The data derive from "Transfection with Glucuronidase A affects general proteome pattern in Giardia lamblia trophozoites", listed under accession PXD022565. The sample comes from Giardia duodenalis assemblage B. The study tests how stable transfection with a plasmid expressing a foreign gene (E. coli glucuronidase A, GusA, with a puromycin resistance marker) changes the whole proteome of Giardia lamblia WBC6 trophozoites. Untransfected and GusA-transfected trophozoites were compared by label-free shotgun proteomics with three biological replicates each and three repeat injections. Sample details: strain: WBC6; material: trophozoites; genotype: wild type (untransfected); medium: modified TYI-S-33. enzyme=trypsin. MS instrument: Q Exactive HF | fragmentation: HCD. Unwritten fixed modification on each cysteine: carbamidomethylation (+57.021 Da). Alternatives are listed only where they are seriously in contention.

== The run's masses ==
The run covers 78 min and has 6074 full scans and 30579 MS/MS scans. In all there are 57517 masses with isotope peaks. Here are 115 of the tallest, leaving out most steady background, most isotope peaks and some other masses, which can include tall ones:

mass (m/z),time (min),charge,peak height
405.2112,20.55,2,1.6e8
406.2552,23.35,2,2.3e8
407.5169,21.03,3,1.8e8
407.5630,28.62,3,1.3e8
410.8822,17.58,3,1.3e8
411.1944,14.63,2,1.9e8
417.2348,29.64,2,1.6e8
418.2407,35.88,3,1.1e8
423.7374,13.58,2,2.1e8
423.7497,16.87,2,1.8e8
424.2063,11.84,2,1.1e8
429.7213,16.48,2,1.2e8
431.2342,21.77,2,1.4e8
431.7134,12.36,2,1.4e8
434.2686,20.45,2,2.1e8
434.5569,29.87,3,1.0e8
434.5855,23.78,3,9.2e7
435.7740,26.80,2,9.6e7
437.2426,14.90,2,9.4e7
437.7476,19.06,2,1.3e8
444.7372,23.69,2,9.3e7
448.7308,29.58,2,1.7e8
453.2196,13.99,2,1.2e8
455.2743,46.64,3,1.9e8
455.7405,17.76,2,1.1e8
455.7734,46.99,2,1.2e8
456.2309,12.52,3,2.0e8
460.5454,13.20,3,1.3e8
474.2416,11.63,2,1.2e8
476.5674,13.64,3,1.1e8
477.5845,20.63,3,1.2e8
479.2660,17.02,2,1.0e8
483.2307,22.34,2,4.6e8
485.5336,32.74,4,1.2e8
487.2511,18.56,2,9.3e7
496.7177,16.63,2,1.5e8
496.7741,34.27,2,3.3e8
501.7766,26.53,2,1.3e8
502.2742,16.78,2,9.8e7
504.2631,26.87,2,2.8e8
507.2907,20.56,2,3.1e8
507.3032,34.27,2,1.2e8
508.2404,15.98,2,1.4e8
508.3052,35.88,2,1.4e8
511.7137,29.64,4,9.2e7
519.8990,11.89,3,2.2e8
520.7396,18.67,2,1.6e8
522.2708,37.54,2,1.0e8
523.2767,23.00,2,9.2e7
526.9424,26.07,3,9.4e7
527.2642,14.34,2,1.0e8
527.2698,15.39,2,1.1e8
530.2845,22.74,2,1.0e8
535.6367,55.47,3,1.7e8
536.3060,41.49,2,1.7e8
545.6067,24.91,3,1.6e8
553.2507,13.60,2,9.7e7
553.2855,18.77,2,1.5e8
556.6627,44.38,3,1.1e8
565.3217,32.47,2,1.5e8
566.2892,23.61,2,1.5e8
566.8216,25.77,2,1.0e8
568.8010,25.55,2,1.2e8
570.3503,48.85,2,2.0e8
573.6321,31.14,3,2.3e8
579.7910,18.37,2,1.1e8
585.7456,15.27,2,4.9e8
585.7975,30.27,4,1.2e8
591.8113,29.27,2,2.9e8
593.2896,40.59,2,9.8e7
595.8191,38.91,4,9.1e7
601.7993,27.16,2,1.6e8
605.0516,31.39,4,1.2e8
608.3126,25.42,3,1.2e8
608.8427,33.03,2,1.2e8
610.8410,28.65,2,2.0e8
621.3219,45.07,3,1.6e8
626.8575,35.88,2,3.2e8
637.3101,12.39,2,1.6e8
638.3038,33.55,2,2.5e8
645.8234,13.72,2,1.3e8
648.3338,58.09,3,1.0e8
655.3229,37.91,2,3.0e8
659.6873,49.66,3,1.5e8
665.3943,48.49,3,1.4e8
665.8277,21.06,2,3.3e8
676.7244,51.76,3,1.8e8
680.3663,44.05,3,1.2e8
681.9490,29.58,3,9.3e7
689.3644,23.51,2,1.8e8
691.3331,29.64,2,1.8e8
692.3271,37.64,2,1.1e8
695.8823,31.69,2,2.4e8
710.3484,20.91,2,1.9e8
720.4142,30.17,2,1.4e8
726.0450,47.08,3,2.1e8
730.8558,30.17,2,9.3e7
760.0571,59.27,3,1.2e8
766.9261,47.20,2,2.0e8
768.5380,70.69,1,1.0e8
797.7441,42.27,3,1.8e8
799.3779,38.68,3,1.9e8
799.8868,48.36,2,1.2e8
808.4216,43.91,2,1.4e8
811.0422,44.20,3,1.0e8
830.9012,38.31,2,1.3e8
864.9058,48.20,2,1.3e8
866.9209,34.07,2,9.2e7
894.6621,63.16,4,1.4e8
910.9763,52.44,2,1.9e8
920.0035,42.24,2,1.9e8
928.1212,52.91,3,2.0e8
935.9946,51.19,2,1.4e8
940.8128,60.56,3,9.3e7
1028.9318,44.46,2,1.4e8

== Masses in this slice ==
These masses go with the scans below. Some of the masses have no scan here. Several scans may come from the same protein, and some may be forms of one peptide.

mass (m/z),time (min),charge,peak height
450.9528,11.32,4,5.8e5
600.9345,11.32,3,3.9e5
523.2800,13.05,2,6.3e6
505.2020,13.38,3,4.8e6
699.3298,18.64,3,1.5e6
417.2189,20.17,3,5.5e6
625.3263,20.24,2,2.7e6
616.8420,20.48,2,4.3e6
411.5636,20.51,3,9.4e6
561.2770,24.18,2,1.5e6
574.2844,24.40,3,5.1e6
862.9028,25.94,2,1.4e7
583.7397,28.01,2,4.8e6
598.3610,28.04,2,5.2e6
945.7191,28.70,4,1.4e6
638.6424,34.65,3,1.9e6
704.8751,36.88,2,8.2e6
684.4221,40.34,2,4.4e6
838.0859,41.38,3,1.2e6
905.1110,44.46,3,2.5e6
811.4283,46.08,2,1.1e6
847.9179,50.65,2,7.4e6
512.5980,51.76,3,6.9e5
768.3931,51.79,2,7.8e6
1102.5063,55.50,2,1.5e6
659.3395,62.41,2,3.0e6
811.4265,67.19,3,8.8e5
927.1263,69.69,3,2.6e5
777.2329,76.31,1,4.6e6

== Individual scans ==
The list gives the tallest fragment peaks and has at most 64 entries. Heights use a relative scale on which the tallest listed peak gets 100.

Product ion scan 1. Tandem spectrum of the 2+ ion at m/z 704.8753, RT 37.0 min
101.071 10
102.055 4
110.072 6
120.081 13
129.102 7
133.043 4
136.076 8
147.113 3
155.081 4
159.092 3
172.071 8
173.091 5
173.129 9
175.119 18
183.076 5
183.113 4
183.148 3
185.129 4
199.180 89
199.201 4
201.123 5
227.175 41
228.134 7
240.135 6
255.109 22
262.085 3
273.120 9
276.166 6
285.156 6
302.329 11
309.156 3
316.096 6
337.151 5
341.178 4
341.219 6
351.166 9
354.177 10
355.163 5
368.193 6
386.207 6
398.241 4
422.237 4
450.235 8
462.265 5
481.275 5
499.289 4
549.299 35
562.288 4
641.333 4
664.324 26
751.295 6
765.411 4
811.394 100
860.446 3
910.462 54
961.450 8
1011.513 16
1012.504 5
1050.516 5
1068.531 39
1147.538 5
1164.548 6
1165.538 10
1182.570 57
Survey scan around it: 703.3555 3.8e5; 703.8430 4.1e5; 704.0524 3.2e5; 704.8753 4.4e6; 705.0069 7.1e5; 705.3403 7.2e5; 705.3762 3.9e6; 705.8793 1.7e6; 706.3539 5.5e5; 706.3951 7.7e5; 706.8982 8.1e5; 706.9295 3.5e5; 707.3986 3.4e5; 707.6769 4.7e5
Proposed sequence: LLNGTVFDSSVTR (very strong)
Fragment assignments:
120.081  immonium F
172.071  int. NG
173.129  int. TV-CO
175.119  y1
183.113  int. TV-H2O
199.180  a2
201.123  int. TV
227.175  b2
228.134  int. LN
255.109  int. NGT-H2O
273.120  int. NGT
276.166  y2
285.156  int. LNG
341.219  b3
398.241  b4
462.265  y4
481.275  b5-H2O
499.289  b5
549.299  y5
664.324  y6
811.394  y7
860.446  b8
910.462  y8
1011.513  y9
1050.516  y10-H2O
1068.531  y10
1165.538  y11-NH3
1182.570  y11

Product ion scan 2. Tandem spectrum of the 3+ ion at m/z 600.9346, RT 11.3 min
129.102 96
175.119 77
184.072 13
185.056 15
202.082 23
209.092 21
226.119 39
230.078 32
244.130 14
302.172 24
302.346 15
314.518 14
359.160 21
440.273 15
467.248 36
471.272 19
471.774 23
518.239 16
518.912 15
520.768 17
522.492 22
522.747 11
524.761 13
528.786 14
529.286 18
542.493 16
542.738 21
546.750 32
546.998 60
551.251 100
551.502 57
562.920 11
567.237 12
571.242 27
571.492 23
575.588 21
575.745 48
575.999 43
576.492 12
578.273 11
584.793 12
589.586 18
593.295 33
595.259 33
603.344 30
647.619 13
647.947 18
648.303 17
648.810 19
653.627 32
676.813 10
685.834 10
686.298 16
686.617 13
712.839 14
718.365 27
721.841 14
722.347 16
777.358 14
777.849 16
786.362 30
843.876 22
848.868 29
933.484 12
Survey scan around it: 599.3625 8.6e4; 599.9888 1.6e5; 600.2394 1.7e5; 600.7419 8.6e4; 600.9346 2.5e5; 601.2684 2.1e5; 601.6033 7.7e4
Proposed sequence: NDEEQHDSKDYHKR (very strong)
Fragment assignments:
175.119  y1
202.082  a2
230.078  b2
302.172  y4++
440.273  y3
467.248  y7++
524.761  y8++
562.920  y13+++
593.295  y9++
595.259  precursor-NH3+++
603.344  y4
648.810  y10-NH3++
712.839  y11-H2O++
718.365  y5
721.841  y11++
722.347  y11++ isotope
777.358  y12-H2O++
777.849  y12-NH3++
786.362  y12++
843.876  y13++
933.484  y7

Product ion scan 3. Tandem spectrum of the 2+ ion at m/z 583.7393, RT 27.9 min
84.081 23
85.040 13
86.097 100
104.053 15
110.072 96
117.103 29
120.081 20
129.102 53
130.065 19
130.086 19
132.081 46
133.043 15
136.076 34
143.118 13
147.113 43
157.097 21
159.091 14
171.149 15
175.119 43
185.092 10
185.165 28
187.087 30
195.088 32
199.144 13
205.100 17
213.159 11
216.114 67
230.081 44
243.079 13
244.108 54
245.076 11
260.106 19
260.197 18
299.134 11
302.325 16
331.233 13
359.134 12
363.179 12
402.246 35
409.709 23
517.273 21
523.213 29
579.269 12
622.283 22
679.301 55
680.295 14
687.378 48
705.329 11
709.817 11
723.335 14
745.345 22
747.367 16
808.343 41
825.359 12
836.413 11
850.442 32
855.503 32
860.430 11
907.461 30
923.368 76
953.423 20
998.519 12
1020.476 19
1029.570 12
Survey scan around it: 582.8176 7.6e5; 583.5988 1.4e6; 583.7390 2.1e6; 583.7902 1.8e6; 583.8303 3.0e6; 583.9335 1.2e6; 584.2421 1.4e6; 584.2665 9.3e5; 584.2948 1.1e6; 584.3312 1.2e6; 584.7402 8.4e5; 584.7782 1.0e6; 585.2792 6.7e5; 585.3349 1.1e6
Proposed sequence: GWDEGVCGMR (very strong)
Fragment assignments:
104.053  immonium M
133.043  immonium C(cam)
159.091  immonium W
175.119  y1
216.114  a2
244.108  b2
359.134  b3
363.179  y3
523.213  y4
622.283  y5
679.301  y6
808.343  y7
923.368  y8

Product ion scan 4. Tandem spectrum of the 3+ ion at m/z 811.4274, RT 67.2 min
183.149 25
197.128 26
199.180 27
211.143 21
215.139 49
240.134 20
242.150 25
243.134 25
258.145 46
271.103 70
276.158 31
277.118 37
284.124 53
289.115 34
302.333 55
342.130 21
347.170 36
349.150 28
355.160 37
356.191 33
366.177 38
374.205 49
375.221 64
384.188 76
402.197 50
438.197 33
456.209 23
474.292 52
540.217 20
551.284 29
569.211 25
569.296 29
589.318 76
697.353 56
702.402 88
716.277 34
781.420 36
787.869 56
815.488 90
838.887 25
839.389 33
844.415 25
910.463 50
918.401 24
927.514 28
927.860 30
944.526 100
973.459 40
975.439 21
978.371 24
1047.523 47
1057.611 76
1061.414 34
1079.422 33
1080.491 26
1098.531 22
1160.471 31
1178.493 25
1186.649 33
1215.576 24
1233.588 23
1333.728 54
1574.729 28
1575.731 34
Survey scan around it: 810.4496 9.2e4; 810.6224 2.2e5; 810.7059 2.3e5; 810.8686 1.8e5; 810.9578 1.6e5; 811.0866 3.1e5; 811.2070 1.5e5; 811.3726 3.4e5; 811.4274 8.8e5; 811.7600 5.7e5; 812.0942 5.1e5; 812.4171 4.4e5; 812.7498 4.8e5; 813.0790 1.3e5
Proposed sequence: GSGSIPADATLQFEIELLDVVEK picked at isotope +1 (very strong)
Fragment assignments:
183.149  int. IP-CO
197.128  int. TL-H2O
211.143  int. IP
215.139  int. TL
242.150  int. LQ
243.134  int. EI
258.145  y2-H2O
271.103  b4-H2O
276.158  y2
277.118  int. FE
284.124  int. PAD
289.115  b4
355.160  int. PADA
374.205  a5
375.221  y3
384.188  b5-H2O
402.197  b5
456.209  int. PADAT
474.292  y4
569.296  int. PADATL
589.318  y5
702.402  y6
815.488  y7
839.389  b10-H2O
927.514  y8-NH3
944.526  y8
1057.611  y9
1098.531  b12
1186.649  y10
1333.728  y11

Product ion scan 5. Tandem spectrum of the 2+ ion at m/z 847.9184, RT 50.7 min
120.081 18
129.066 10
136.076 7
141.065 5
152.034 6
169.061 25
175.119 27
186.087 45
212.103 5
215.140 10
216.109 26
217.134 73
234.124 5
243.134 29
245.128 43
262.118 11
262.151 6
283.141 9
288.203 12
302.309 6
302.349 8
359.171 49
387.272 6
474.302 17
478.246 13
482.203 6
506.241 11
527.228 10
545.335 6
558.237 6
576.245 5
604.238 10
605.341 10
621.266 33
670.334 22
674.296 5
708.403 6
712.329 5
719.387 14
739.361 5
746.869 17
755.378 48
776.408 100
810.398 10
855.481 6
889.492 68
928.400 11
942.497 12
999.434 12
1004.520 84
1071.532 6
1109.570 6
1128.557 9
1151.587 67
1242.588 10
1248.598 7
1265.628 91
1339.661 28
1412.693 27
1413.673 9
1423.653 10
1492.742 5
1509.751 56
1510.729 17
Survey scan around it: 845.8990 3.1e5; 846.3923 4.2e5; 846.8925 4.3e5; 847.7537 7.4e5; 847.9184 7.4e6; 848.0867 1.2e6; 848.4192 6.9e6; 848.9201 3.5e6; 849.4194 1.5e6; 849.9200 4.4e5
Proposed sequence: GQPFNFDIGNMSVIR (very strong)
Fragment assignments:
120.081  immonium F
169.061  b2-NH3
175.119  y1
186.087  b2
217.134  int. PF-CO
234.124  int. FN-CO
245.128  int. PF
262.118  int. FN
283.141  b3
288.203  y2
359.171  int. PFN
387.272  y3
474.302  y4
506.241  int. PFNF
527.228  b5-NH3
605.341  y5
621.266  int. PFNFD
674.296  b6-NH3
719.387  y6
746.869  y13-NH3++
755.378  y13++
776.408  y7
810.398  y14-H2O++
889.492  y8
1004.520  y9
1151.587  y10
1248.598  y11-NH3
1265.628  y11
1412.693  y12
1509.751  y13

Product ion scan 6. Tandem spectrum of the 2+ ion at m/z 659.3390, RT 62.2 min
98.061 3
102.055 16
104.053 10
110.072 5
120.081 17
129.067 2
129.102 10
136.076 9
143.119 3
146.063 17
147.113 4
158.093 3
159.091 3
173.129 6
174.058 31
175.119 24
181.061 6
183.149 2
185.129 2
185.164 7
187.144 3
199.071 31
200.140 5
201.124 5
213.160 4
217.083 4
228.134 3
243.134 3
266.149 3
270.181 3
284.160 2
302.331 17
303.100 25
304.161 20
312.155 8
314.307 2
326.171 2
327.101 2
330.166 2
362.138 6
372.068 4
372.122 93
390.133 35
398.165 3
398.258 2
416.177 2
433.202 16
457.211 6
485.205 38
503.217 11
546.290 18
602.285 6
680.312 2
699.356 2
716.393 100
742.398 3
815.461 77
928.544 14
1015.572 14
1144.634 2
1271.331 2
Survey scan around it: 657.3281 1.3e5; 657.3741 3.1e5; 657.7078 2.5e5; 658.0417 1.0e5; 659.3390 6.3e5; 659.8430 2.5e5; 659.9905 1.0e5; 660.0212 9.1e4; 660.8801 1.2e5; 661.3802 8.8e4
Proposed sequence: [+42.0106]-MESLVGLIEER (very strong)
Fragment assignments:
102.055  immonium E
104.053  immonium M
146.063  a1
158.093  y1-NH3
173.129  int. SL-CO
174.058  b1
175.119  y1
185.164  int. LV-CO
199.071  int. ES-H2O
201.124  int. SL
213.160  int. LV
217.083  int. ES
243.134  int. IE
270.181  int. LVG
303.100  b2
304.161  y2
312.155  int. ESL-H2O
330.166  int. ESL
362.138  a3
372.122  b3-H2O
390.133  b3
416.177  y3-NH3
433.202  y3
485.205  b4-H2O
503.217  b4
546.290  y4
602.285  b5
716.393  y6
815.461  y7
928.544  y8
1015.572  y9

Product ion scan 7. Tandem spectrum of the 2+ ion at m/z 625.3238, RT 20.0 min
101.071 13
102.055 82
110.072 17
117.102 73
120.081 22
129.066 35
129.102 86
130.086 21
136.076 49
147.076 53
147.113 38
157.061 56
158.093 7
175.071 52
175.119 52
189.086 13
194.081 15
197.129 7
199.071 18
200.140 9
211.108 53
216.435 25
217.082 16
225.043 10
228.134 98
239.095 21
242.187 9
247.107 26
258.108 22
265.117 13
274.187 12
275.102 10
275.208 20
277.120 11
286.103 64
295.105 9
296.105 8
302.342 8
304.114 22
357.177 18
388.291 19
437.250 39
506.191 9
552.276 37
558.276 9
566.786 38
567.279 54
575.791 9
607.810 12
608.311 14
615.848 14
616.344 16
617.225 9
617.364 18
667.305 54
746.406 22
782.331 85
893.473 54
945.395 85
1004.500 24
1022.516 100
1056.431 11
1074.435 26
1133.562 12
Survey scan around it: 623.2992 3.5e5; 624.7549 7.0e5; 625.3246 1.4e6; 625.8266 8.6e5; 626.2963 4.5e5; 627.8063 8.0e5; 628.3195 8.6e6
Proposed sequence: VQEFENDLKK (very strong)
Fragment assignments:
101.071  immonium Q
102.055  immonium E
120.081  immonium F
129.102  y1-H2O
130.086  y1-NH3
147.113  y1
200.140  a2
211.108  b2-NH3
228.134  b2
275.208  y2
357.177  b3
388.291  y3
506.191  int. FEND
552.276  b9++
566.786  y9-H2O++
567.279  y9-NH3++
575.791  y9++
617.364  y5
746.406  y6
893.473  y7
1004.500  y8-H2O
1022.516  y8
Likely co-fragmented peptide: SSEYDDDYVR (2+, m/z 624.75): b2 175.071, y1 175.119, y2 274.187, b3 304.114, y3 437.250, y5 667.305, y6 782.331, y7 945.395, y8 1074.435

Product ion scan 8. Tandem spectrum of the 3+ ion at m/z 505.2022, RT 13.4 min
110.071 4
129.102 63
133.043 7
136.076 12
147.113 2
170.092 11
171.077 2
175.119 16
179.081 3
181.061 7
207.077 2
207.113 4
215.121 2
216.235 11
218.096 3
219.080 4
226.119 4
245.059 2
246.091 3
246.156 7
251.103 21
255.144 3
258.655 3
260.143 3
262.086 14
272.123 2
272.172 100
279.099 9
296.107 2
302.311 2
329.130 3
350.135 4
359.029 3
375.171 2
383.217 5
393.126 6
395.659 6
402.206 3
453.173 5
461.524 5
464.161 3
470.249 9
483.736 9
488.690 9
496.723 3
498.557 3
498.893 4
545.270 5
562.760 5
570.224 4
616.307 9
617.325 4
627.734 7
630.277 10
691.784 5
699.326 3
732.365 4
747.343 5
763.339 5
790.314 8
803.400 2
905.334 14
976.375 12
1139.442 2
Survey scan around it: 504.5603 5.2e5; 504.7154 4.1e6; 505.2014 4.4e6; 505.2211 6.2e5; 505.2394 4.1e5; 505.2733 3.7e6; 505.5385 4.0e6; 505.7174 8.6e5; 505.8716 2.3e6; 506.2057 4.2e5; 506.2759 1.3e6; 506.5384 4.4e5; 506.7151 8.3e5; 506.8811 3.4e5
Proposed sequence: MKDYADCCSHAR (very strong)
Fragment assignments:
110.071  immonium H
133.043  immonium C(cam)
136.076  immonium Y
175.119  y1
179.081  b3-H2O++
246.156  y2
260.143  b2
350.135  int. DYA
375.171  b3
383.217  y3
395.659  y6++
453.173  y7++
461.524  y11+++
470.249  y4
488.690  y8++
570.224  y9++
627.734  y10++
630.277  y5
691.784  y11++
790.314  y6
905.334  y7
976.375  y8
1139.442  y9
Likely co-fragmented peptide: NM[+15.9949]MAASDPR (2+, m/z 504.71): b2 262.086, y2 272.172, b3 393.126, b4 464.161, y5 545.270, y6 616.307, y7 747.343

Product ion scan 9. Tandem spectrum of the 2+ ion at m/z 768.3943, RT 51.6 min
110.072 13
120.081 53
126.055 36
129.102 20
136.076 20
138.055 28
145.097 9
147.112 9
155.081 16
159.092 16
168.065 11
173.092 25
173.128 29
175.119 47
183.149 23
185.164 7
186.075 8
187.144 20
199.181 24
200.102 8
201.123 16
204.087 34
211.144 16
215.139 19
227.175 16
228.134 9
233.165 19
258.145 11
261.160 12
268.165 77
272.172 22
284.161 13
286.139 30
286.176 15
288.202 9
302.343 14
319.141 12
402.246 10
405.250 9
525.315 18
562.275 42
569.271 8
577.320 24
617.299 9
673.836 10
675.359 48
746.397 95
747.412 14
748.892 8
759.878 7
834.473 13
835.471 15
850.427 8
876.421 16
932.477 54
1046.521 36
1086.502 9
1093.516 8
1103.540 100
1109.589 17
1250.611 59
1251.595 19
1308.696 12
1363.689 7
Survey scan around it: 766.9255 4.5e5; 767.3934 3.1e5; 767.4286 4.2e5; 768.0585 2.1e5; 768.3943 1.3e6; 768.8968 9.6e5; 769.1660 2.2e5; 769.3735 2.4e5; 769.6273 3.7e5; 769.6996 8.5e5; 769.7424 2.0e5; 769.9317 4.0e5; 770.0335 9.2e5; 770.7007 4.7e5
Proposed sequence: ATLFGNWALCNLR (very strong)
Fragment assignments:
120.081  immonium F
145.097  a2
155.081  b2-H2O
159.092  immonium W
173.092  b2
175.119  y1
187.144  int. TL-CO
215.139  int. TL
228.134  int. NL
233.165  int. LF-CO
261.160  int. LF
268.165  b3-H2O
286.176  b3
288.202  y2
319.141  int. FGN
402.246  y3
562.275  y4
617.299  y10-NH3++
673.836  y11-NH3++
675.359  y5
746.397  y6
759.878  precursor-NH3++
932.477  y7
1046.521  y8
1103.540  y9
1250.611  y10
1363.689  y11

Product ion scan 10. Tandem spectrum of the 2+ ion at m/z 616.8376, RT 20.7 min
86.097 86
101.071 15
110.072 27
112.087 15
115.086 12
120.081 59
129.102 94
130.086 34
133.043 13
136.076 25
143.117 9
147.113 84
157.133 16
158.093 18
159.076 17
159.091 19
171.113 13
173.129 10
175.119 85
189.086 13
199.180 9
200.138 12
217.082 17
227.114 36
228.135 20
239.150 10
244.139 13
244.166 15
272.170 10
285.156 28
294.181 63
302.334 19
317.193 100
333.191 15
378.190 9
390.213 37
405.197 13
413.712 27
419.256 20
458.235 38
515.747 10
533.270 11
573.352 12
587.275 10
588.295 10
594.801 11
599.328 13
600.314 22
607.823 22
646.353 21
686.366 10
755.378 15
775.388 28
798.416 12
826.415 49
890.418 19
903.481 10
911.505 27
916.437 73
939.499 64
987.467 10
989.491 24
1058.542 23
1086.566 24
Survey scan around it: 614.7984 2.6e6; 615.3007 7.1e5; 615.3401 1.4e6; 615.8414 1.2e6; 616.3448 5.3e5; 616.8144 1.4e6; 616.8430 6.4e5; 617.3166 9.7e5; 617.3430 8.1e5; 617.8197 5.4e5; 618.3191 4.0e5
Proposed sequence: VRQEAGNALFK (strong)
Fragment assignments:
86.097  immonium L/I
101.071  immonium Q
112.087  immonium R-NH3
120.081  immonium F
129.102  y1-H2O
130.086  y1-NH3
147.113  y1
239.150  b2-NH3
294.181  y2
378.190  b7++
405.197  b8-NH3++
413.712  b8++
755.378  b7
798.416  a8
826.415  b8
911.505  a9
939.499  b9
1086.566  b10
Likely co-fragmented peptide: SRVDELTDAAR (2+, m/z 616.81): y1 175.119, b2 244.139, y3 317.193, b4 458.235, y5 533.270, b5 587.275, y6 646.353, y7 775.388, y8 890.418, b8 916.437, b9 987.467, y9 989.491

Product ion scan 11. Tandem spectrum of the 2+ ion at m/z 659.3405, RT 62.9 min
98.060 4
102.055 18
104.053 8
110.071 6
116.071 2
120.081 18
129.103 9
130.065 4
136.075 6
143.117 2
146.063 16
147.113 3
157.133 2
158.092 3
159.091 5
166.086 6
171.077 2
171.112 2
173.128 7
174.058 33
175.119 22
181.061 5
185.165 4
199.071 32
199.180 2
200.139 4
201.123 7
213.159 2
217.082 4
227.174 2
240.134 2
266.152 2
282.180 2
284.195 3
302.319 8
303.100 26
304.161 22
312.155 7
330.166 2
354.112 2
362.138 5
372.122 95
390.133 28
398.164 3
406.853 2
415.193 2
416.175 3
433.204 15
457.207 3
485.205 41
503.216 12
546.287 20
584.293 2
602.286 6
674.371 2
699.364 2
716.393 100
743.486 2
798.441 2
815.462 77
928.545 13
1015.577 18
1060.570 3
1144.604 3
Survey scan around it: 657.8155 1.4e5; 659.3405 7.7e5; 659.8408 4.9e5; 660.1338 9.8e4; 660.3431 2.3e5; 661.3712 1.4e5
The same precursor as scan 6. Recurring here: that scan's y1, y2, y3, y4, y6, y7, y8 and y9.
Proposed sequence: [+42.0106]-MESLVGLIEER (very strong)
Fragment assignments:
102.055  immonium E
104.053  immonium M
143.117  int. GL-CO
146.063  a1
158.092  y1-NH3
171.112  int. GL
173.128  int. SL-CO
174.058  b1
175.119  y1
185.165  int. LV-CO
199.071  int. ES-H2O
199.180  int. LI-CO
201.123  int. SL
213.159  int. LV
217.082  int. ES
227.174  int. LI
284.195  int. GLI
303.100  b2
304.161  y2
312.155  int. ESL-H2O
330.166  int. ESL
362.138  a3
372.122  b3-H2O
390.133  b3
415.193  y3-H2O
416.175  y3-NH3
433.204  y3
485.205  b4-H2O
503.216  b4
546.287  y4
602.286  b5
699.364  y6-NH3
716.393  y6
798.441  y7-NH3
815.462  y7
928.545  y8
1015.577  y9

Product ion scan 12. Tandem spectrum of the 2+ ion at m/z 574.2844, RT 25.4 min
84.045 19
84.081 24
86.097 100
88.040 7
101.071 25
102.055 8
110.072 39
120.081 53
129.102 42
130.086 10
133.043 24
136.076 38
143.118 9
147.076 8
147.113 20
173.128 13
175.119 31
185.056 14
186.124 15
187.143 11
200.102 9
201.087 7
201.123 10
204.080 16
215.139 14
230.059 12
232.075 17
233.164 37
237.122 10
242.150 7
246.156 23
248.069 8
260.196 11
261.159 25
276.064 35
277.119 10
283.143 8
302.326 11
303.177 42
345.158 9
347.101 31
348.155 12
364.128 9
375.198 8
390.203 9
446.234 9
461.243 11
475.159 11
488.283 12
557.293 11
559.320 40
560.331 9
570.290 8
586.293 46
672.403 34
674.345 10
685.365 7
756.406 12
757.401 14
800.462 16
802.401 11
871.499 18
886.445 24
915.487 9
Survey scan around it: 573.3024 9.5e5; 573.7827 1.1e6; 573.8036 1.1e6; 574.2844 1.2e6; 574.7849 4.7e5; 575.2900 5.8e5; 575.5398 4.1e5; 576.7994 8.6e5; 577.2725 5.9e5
Proposed sequence: CDAQIALEAR picked at isotope +1 (very strong)
Fragment assignments:
84.045  immonium E-H2O
86.097  immonium L/I
88.040  immonium D
101.071  immonium Q
102.055  immonium E
133.043  a1
175.119  y1
246.156  y2
248.069  a2
276.064  b2
347.101  b3
375.198  y3
475.159  b4
488.283  y4
559.320  y5
672.403  y6
800.462  y7
871.499  y8

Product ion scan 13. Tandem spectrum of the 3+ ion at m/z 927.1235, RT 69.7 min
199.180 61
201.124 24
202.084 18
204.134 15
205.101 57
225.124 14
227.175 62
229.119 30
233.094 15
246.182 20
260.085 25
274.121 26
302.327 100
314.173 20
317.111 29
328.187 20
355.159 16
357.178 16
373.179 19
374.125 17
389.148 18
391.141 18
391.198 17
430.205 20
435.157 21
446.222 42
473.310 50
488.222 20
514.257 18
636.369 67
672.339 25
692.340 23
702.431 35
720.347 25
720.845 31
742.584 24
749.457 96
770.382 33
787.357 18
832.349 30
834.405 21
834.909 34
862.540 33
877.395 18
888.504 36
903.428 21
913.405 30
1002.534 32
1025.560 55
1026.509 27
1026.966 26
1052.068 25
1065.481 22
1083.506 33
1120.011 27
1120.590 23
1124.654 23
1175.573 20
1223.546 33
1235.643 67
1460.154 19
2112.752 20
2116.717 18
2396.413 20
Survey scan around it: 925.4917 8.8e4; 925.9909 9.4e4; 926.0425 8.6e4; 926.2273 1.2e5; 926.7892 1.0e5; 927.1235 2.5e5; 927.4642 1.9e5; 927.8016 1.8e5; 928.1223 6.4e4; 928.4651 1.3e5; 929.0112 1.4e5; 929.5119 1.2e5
Proposed sequence: DGSIADCLVIASNDLDEEILYNLVK (strong)
Fragment assignments:
246.182  y2
260.085  b3
317.111  int. SND
355.159  b4-H2O
389.148  int. DCL
391.198  int. LYN
473.310  y4
636.369  y5
749.457  y6
832.349  b8
862.540  y7
913.405  b9-H2O
1026.509  b10-H2O
1235.643  y10

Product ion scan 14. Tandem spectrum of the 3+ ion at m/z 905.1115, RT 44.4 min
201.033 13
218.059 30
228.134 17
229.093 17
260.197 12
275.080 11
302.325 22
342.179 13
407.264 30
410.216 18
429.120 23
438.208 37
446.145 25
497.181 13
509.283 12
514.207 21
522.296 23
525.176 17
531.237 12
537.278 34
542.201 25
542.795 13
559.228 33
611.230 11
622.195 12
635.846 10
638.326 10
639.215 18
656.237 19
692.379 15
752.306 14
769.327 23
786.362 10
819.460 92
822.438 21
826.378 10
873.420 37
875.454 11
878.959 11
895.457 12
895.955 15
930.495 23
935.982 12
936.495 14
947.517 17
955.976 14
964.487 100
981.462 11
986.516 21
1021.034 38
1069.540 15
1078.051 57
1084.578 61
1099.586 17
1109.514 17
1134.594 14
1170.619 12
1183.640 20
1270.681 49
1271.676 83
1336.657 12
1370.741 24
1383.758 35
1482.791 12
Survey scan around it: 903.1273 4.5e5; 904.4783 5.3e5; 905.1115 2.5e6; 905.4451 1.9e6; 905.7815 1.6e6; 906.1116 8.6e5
Proposed sequence: GCNNLNLGNNCVLSVHQPTVDFIK (very strong)
Fragment assignments:
218.059  b2
228.134  int. NL
229.093  int. NN
260.197  y2
275.080  int. CN
342.179  int. NNL
407.264  y3
429.120  b4-NH3
446.145  b4
522.296  y4
531.237  a5
542.201  b5-NH3
542.795  y9++
559.228  b5
635.846  y11++
656.237  b6-NH3
692.379  y12++
769.327  b7-NH3
786.362  b7
819.460  y7
878.959  y15++
930.495  y8-NH3
935.982  y16++
947.517  y8
955.976  y17-NH3++
964.487  y17++
1021.034  y18++
1069.540  y19-NH3++
1078.051  y19++
1084.578  y9
1134.594  y20++
1183.640  y10
1270.681  y11
1383.758  y12

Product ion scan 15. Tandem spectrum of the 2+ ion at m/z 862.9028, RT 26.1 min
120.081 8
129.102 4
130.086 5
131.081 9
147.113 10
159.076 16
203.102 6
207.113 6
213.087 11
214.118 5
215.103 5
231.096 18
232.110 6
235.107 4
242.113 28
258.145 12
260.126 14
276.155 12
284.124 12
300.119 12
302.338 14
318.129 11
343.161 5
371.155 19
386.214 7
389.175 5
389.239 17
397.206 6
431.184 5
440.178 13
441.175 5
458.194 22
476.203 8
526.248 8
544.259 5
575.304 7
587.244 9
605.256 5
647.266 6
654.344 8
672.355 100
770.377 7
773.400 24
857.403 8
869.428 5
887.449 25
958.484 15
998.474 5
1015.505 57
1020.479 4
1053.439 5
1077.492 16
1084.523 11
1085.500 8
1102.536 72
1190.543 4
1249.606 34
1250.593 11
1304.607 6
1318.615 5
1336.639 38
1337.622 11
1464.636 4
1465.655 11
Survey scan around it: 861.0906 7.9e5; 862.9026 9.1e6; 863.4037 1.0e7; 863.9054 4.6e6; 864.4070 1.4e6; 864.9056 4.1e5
Proposed sequence: SATESFSGANTPGEIEK (very strong)
Fragment assignments:
120.081  immonium F
129.102  y1-H2O
130.086  y1-NH3
131.081  a2
147.113  y1
159.076  b2
203.102  int. TE-CO
207.113  int. SF-CO
213.087  int. TE-H2O
231.096  int. TE
235.107  int. SF
242.113  b3-H2O
258.145  y2-H2O
260.126  b3
276.155  y2
284.124  int. PGE
300.119  int. TES-H2O
318.129  int. TES
371.155  b4-H2O
389.239  y3
397.206  int. PGEI
476.203  b5
526.248  int. PGEIE
575.304  y5
605.256  b6-H2O
654.344  y6-H2O
672.355  y6
773.400  y7
869.428  y8-H2O
887.449  y8
958.484  y9
998.474  y10-NH3
1015.505  y10
1053.439  b11
1084.523  y11-H2O
1102.536  y11
1249.606  y12
1336.639  y13
Likely co-fragmented peptide: CVCNLGYSPGTEPNR (2+, m/z 862.38): y3 386.214, b5 647.266, y7 770.377, y9 1020.479, y10 1077.492

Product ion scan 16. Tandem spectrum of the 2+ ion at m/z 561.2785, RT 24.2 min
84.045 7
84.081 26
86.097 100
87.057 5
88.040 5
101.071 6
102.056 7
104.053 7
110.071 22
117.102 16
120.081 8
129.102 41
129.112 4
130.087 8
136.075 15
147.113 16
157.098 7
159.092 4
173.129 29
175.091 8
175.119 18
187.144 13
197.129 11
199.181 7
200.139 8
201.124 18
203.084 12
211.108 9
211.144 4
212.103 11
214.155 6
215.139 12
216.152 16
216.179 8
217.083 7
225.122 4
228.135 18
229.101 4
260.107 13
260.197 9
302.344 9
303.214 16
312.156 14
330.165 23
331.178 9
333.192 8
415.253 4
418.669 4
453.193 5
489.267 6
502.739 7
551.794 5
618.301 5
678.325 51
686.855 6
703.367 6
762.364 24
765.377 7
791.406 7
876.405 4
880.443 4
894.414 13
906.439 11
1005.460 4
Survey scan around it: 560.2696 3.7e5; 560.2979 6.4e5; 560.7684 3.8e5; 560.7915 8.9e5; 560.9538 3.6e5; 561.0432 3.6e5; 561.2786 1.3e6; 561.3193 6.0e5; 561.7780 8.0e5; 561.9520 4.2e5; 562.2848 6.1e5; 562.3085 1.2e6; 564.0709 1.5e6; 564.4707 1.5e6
Relative to scan 7, the neutral mass is about 128.09 Da lighter. Recurring here: scan 7's b2 and y1. Moved by the same mass: that scan's y3 to 260.197 (y2 here), y5 to 489.267 (y4 here), y6 to 618.301 (y5 here), y7 to 765.377 (y6 here), y8 to 894.414 (y7 here).
Proposed sequence: VQEFENDLK (very strong)
Fragment assignments:
84.045  immonium E-H2O
84.081  immonium K-NH3
86.097  immonium L/I
87.057  immonium N
88.040  immonium D
101.071  immonium Q
102.056  immonium E
120.081  immonium F
129.102  y1-H2O
130.087  y1-NH3
147.113  y1
200.139  a2
211.108  b2-NH3
228.135  b2
260.197  y2
489.267  y4
502.739  y8-H2O++
618.301  y5
765.377  y6
876.405  y7-H2O
894.414  y7
1005.460  y8-NH3

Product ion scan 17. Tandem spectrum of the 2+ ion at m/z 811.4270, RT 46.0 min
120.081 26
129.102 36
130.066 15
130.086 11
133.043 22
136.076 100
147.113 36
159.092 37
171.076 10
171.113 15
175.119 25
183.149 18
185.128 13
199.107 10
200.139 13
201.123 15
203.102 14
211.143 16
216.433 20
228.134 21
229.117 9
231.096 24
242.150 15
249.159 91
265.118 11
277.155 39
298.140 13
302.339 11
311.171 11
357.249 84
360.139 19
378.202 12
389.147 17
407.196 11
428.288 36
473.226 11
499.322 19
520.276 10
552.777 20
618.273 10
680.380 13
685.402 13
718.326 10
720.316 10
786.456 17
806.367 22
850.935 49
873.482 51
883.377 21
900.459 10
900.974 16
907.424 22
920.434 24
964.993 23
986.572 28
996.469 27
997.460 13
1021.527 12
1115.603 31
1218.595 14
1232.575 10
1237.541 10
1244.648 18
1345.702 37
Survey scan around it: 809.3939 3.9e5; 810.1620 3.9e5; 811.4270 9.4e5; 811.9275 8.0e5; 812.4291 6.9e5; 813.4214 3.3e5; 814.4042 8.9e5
Proposed sequence: LYTEELSTWAAPLK (very strong)
Fragment assignments:
129.102  y1-H2O
130.086  y1-NH3
136.076  immonium Y
147.113  y1
159.092  immonium W
183.149  int. PL-CO
201.123  int. LS
203.102  int. TE-CO
211.143  int. PL
231.096  int. TE
249.159  a2
265.118  int. YT
277.155  b2
357.249  y3
360.139  int. TEE
378.202  b3
428.288  y4
473.226  int. TEEL
499.322  y5
618.273  b5-H2O
685.402  y6
786.456  y7
873.482  y8
986.572  y9
1115.603  y10
1244.648  y11
1345.702  y12

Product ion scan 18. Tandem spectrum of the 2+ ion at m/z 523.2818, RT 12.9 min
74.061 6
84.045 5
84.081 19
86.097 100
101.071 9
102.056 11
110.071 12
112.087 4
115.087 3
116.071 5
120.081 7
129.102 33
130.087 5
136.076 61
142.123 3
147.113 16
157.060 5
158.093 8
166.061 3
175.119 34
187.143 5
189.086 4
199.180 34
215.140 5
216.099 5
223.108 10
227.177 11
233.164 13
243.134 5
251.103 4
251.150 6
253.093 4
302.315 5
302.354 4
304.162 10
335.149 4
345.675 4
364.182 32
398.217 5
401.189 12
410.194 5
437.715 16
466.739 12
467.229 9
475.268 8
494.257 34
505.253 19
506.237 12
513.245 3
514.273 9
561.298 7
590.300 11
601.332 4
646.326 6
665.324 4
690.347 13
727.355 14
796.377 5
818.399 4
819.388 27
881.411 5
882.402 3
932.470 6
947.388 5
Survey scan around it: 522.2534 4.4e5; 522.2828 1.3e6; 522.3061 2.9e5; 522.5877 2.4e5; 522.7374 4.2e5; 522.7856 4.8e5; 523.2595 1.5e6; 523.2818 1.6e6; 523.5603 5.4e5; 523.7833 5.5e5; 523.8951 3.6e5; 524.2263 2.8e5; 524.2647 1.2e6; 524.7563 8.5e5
Proposed sequence: ILEEKEER (very strong)
Fragment assignments:
84.045  immonium E-H2O
84.081  immonium K-NH3
86.097  immonium L/I
102.056  immonium E
112.087  immonium R-NH3
158.093  y1-NH3
175.119  y1
199.180  a2
227.177  b2
304.162  y2
345.675  y5++
401.189  y6-H2O++
410.194  y6++
466.739  y7++
514.273  precursor-H2O++
561.298  y4
690.347  y5
819.388  y6
932.470  y7

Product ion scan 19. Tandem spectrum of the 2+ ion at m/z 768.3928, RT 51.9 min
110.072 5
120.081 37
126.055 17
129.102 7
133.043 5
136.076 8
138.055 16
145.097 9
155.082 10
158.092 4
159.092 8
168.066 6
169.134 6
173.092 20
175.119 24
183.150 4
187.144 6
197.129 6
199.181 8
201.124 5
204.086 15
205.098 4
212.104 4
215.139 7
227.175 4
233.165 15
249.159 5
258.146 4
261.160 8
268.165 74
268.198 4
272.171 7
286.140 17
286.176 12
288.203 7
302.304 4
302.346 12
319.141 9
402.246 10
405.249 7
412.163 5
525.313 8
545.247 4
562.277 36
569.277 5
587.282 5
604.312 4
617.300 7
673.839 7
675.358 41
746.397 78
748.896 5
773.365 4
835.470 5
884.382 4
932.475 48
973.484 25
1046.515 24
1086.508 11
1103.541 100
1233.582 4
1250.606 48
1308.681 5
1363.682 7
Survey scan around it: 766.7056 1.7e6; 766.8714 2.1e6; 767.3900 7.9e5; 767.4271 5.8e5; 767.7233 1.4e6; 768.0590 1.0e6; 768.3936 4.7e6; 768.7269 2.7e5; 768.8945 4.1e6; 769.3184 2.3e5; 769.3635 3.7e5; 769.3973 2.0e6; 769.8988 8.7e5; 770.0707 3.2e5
Same precursor as scan 9 and at about the same time. Recurring here: that scan's y4, y5, y6, y7, y8, y9, y10 and y11.
Proposed sequence: ATLFGNWALCNLR (very strong)
Fragment assignments:
120.081  immonium F
133.043  immonium C(cam)
145.097  a2
155.082  b2-H2O
158.092  y1-NH3
159.092  immonium W
173.092  b2
175.119  y1
187.144  int. TL-CO
197.129  int. TL-H2O
205.098  int. FG
215.139  int. TL
233.165  int. LF-CO
261.160  int. LF
268.165  b3-H2O
286.176  b3
288.203  y2
319.141  int. FGN
402.246  y3
545.247  y4-NH3
562.277  y4
587.282  b6-NH3
604.312  b6
617.300  y10-NH3++
673.839  y11-NH3++
675.358  y5
746.397  y6
773.365  b7-NH3
932.475  y7
1046.515  y8
1086.508  y9-NH3
1103.541  y9
1233.582  y10-NH3
1250.606  y10
1363.682  y11

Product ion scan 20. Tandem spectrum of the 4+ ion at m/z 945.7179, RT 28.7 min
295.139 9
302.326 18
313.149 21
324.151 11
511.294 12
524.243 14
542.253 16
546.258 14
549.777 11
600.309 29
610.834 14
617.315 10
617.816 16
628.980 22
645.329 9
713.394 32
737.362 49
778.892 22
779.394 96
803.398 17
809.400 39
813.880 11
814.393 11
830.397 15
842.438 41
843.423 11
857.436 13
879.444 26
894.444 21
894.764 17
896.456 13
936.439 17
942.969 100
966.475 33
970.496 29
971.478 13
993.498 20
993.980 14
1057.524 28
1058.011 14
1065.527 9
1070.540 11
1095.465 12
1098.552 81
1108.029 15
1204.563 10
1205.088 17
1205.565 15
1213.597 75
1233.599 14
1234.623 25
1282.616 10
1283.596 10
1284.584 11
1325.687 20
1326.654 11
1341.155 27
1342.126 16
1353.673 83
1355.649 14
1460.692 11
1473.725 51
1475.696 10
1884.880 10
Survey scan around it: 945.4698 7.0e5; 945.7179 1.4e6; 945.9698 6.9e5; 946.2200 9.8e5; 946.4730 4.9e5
Proposed sequence: SRENILEQQPSAPNTGATPQSVPSSHVSPHVAQGDR picked at isotope +1 (very strong)
Fragment assignments:
295.139  int. QPS-H2O
313.149  int. QPS
542.253  int. PNTGAT
546.258  y5
549.777  b9++
600.309  b5
628.980  y18+++
645.329  y6
713.394  b6
737.362  y14++
809.400  y24+++
842.438  b7
879.444  y8
894.444  y17++
942.969  y18++
966.475  y9
970.496  b8
993.498  y19++
1057.524  y21++
1065.527  y10
1098.552  b9
1108.029  y22++
1205.088  y24-NH3++
1213.597  y24++
1325.687  a12
1341.155  y27++
1353.673  b12
1460.692  y29-NH3++
1473.725  y14

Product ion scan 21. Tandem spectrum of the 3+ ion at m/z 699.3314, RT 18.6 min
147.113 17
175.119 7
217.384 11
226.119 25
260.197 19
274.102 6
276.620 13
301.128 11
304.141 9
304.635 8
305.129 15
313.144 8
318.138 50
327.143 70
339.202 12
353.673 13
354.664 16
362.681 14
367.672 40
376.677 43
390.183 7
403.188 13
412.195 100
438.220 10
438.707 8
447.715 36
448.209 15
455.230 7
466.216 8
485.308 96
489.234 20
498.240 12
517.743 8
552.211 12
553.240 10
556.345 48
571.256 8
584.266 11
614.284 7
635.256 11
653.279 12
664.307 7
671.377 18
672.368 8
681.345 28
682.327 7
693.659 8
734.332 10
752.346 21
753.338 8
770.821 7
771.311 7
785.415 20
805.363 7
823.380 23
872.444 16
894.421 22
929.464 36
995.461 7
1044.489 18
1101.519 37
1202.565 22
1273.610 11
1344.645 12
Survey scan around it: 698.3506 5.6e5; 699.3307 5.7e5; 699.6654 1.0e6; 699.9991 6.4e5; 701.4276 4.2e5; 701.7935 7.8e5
Proposed sequence: HYNHTVAATGDGSNDAPQLK (very strong)
Fragment assignments:
147.113  y1
226.119  int. PQ
260.197  y2
274.102  int. TGD
276.620  b4++
301.128  b2
318.138  b5-H2O++
327.143  b5++
339.202  int. PQL
367.672  b6-H2O++
376.677  b6++
403.188  b7-H2O++
412.195  b7++
438.707  b8-H2O++
447.715  b8++
485.308  y4
489.234  b9-H2O++
498.240  b9++
517.743  b10-H2O++
556.345  y5
584.266  b11++
653.279  b5
664.307  y14-NH3++
671.377  y6
693.659  precursor-NH3+++
734.332  b6-H2O
752.346  b6
770.821  b15++
785.415  y7
823.380  b7
872.444  y8
894.421  b8
929.464  y9
995.461  b9
1044.489  y10
1101.519  y11
1202.565  y12
1273.610  y13
1344.645  y14

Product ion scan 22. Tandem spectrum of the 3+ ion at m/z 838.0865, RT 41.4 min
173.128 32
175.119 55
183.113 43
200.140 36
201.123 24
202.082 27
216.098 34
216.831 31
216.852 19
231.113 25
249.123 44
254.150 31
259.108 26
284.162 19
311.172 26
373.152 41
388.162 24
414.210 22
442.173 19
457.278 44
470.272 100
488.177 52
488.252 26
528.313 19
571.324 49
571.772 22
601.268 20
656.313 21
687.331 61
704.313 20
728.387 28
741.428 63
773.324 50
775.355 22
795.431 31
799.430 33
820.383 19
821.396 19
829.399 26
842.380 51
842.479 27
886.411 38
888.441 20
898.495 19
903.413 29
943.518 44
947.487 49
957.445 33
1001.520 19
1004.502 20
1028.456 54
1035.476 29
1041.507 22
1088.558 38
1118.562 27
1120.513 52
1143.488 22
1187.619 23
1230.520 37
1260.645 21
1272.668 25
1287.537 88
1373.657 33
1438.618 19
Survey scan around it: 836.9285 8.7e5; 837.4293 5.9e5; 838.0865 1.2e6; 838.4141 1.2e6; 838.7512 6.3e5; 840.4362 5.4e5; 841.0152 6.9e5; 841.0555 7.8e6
Proposed sequence: EFNDLGVQEHASELTTGLTPPTR (strong)
Fragment assignments:
175.119  y1
249.123  a2
259.108  b2-H2O
373.152  b3-H2O
470.272  y4
488.177  b4-H2O
571.324  y5
601.268  b5-H2O
741.428  y7
775.355  b7
842.479  y8
886.411  b16++
903.413  b8
943.518  y9
947.487  y18++
1118.562  y21++
1272.668  y12
1438.618  b13-H2O

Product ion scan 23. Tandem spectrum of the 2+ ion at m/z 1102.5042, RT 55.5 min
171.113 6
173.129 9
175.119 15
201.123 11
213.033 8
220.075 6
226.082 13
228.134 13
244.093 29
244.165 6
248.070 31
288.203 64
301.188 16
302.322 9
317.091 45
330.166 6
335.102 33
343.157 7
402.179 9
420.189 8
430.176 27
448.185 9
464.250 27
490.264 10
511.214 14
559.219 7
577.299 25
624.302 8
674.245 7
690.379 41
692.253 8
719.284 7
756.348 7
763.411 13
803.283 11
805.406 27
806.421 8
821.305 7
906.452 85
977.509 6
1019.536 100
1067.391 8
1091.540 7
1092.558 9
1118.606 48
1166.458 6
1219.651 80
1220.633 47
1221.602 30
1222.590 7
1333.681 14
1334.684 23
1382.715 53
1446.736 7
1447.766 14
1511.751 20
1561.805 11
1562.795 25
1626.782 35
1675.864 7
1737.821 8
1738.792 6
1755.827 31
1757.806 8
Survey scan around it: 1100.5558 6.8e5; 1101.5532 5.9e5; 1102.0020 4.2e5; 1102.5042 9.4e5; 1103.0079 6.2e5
Proposed sequence: SCSIEDEYTVITDLSSDLR picked at isotope +1 (very strong)
Fragment assignments:
173.129  int. SI-CO
175.119  y1
201.123  int. SI
220.075  a2
248.070  b2
288.203  y2
317.091  b3-H2O
330.166  int. SIE
335.102  b3
420.189  a4
430.176  b4-H2O
448.185  b4
490.264  y4
559.219  b5-H2O
577.299  y5
674.245  b6-H2O
690.379  y6
692.253  b6
803.283  b7-H2O
805.406  y7
821.305  b7
906.452  y8
1019.536  y9
1067.391  b9-H2O
1118.606  y10
1166.458  b10-H2O
1219.651  y11
1382.715  y12
1511.751  y13
1626.782  y14
1737.821  y15-H2O
1738.792  y15-NH3
1755.827  y15

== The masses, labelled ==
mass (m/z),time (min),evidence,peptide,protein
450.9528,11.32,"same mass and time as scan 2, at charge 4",NDEEQHDSKDYHKR,-
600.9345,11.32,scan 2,NDEEQHDSKDYHKR,-
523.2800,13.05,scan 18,ILEEKEER,peptidylprolyl isomerase (A0A132NNP9)
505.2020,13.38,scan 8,MKDYADCCSHAR,peptidylprolyl isomerase (A0A132NNP9)
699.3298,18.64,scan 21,HYNHTVAATGDGSNDAPQLK,-
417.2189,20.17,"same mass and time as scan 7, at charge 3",VQEFENDLKK,peptidylprolyl isomerase (A0A132NNP9)
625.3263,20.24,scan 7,VQEFENDLKK,peptidylprolyl isomerase (A0A132NNP9)
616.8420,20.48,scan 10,VRQEAGNALFK,peptidylprolyl isomerase (A0A132NNP9)
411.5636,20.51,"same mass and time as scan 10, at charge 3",VRQEAGNALFK,peptidylprolyl isomerase (A0A132NNP9)
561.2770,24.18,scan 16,VQEFENDLK,peptidylprolyl isomerase (A0A132NNP9)
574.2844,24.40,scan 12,CDAQIALEAR picked at isotope +1,peptidylprolyl isomerase (A0A132NNP9)
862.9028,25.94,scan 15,SATESFSGANTPGEIEK,-
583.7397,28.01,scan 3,GWDEGVCGMR,peptidylprolyl isomerase (A0A132NNP9)
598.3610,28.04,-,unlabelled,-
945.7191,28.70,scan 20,SRENILEQQPSAPNTGATPQSVPSSHVSPHVAQGDR picked at isotope +1,-
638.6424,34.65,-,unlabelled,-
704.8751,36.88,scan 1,LLNGTVFDSSVTR,peptidylprolyl isomerase (A0A132NNP9)
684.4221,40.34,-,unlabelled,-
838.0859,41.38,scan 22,EFNDLGVQEHASELTTGLTPPTR,-
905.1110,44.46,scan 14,GCNNLNLGNNCVLSVHQPTVDFIK,-
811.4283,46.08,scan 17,LYTEELSTWAAPLK,-
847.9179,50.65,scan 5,GQPFNFDIGNMSVIR,peptidylprolyl isomerase (A0A132NNP9)
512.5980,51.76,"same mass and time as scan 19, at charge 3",ATLFGNWALCNLR,peptidylprolyl isomerase (A0A132NNP9)
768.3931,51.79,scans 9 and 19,ATLFGNWALCNLR,peptidylprolyl isomerase (A0A132NNP9)
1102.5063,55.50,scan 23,SCSIEDEYTVITDLSSDLR picked at isotope +1,-
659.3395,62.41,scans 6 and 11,[+42.0106]-MESLVGLIEER,-
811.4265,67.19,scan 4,GSGSIPADATLQFEIELLDVVEK picked at isotope +1,peptidylprolyl isomerase (A0A132NNP9)
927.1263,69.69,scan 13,DGSIADCLVIASNDLDEEILYNLVK,-
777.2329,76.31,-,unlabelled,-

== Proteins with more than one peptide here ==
- Scans 1, 3, 4, 5, 7, 8, 9, 10, 12, 16, 18 and 19: 11 peptides of peptidylprolyl isomerase (QR46_4309, A0A132NNP9). These scans cover residues 78-115, 134-156, 173-183, 220-244, 249-256 and 304-323 of its 338 residues.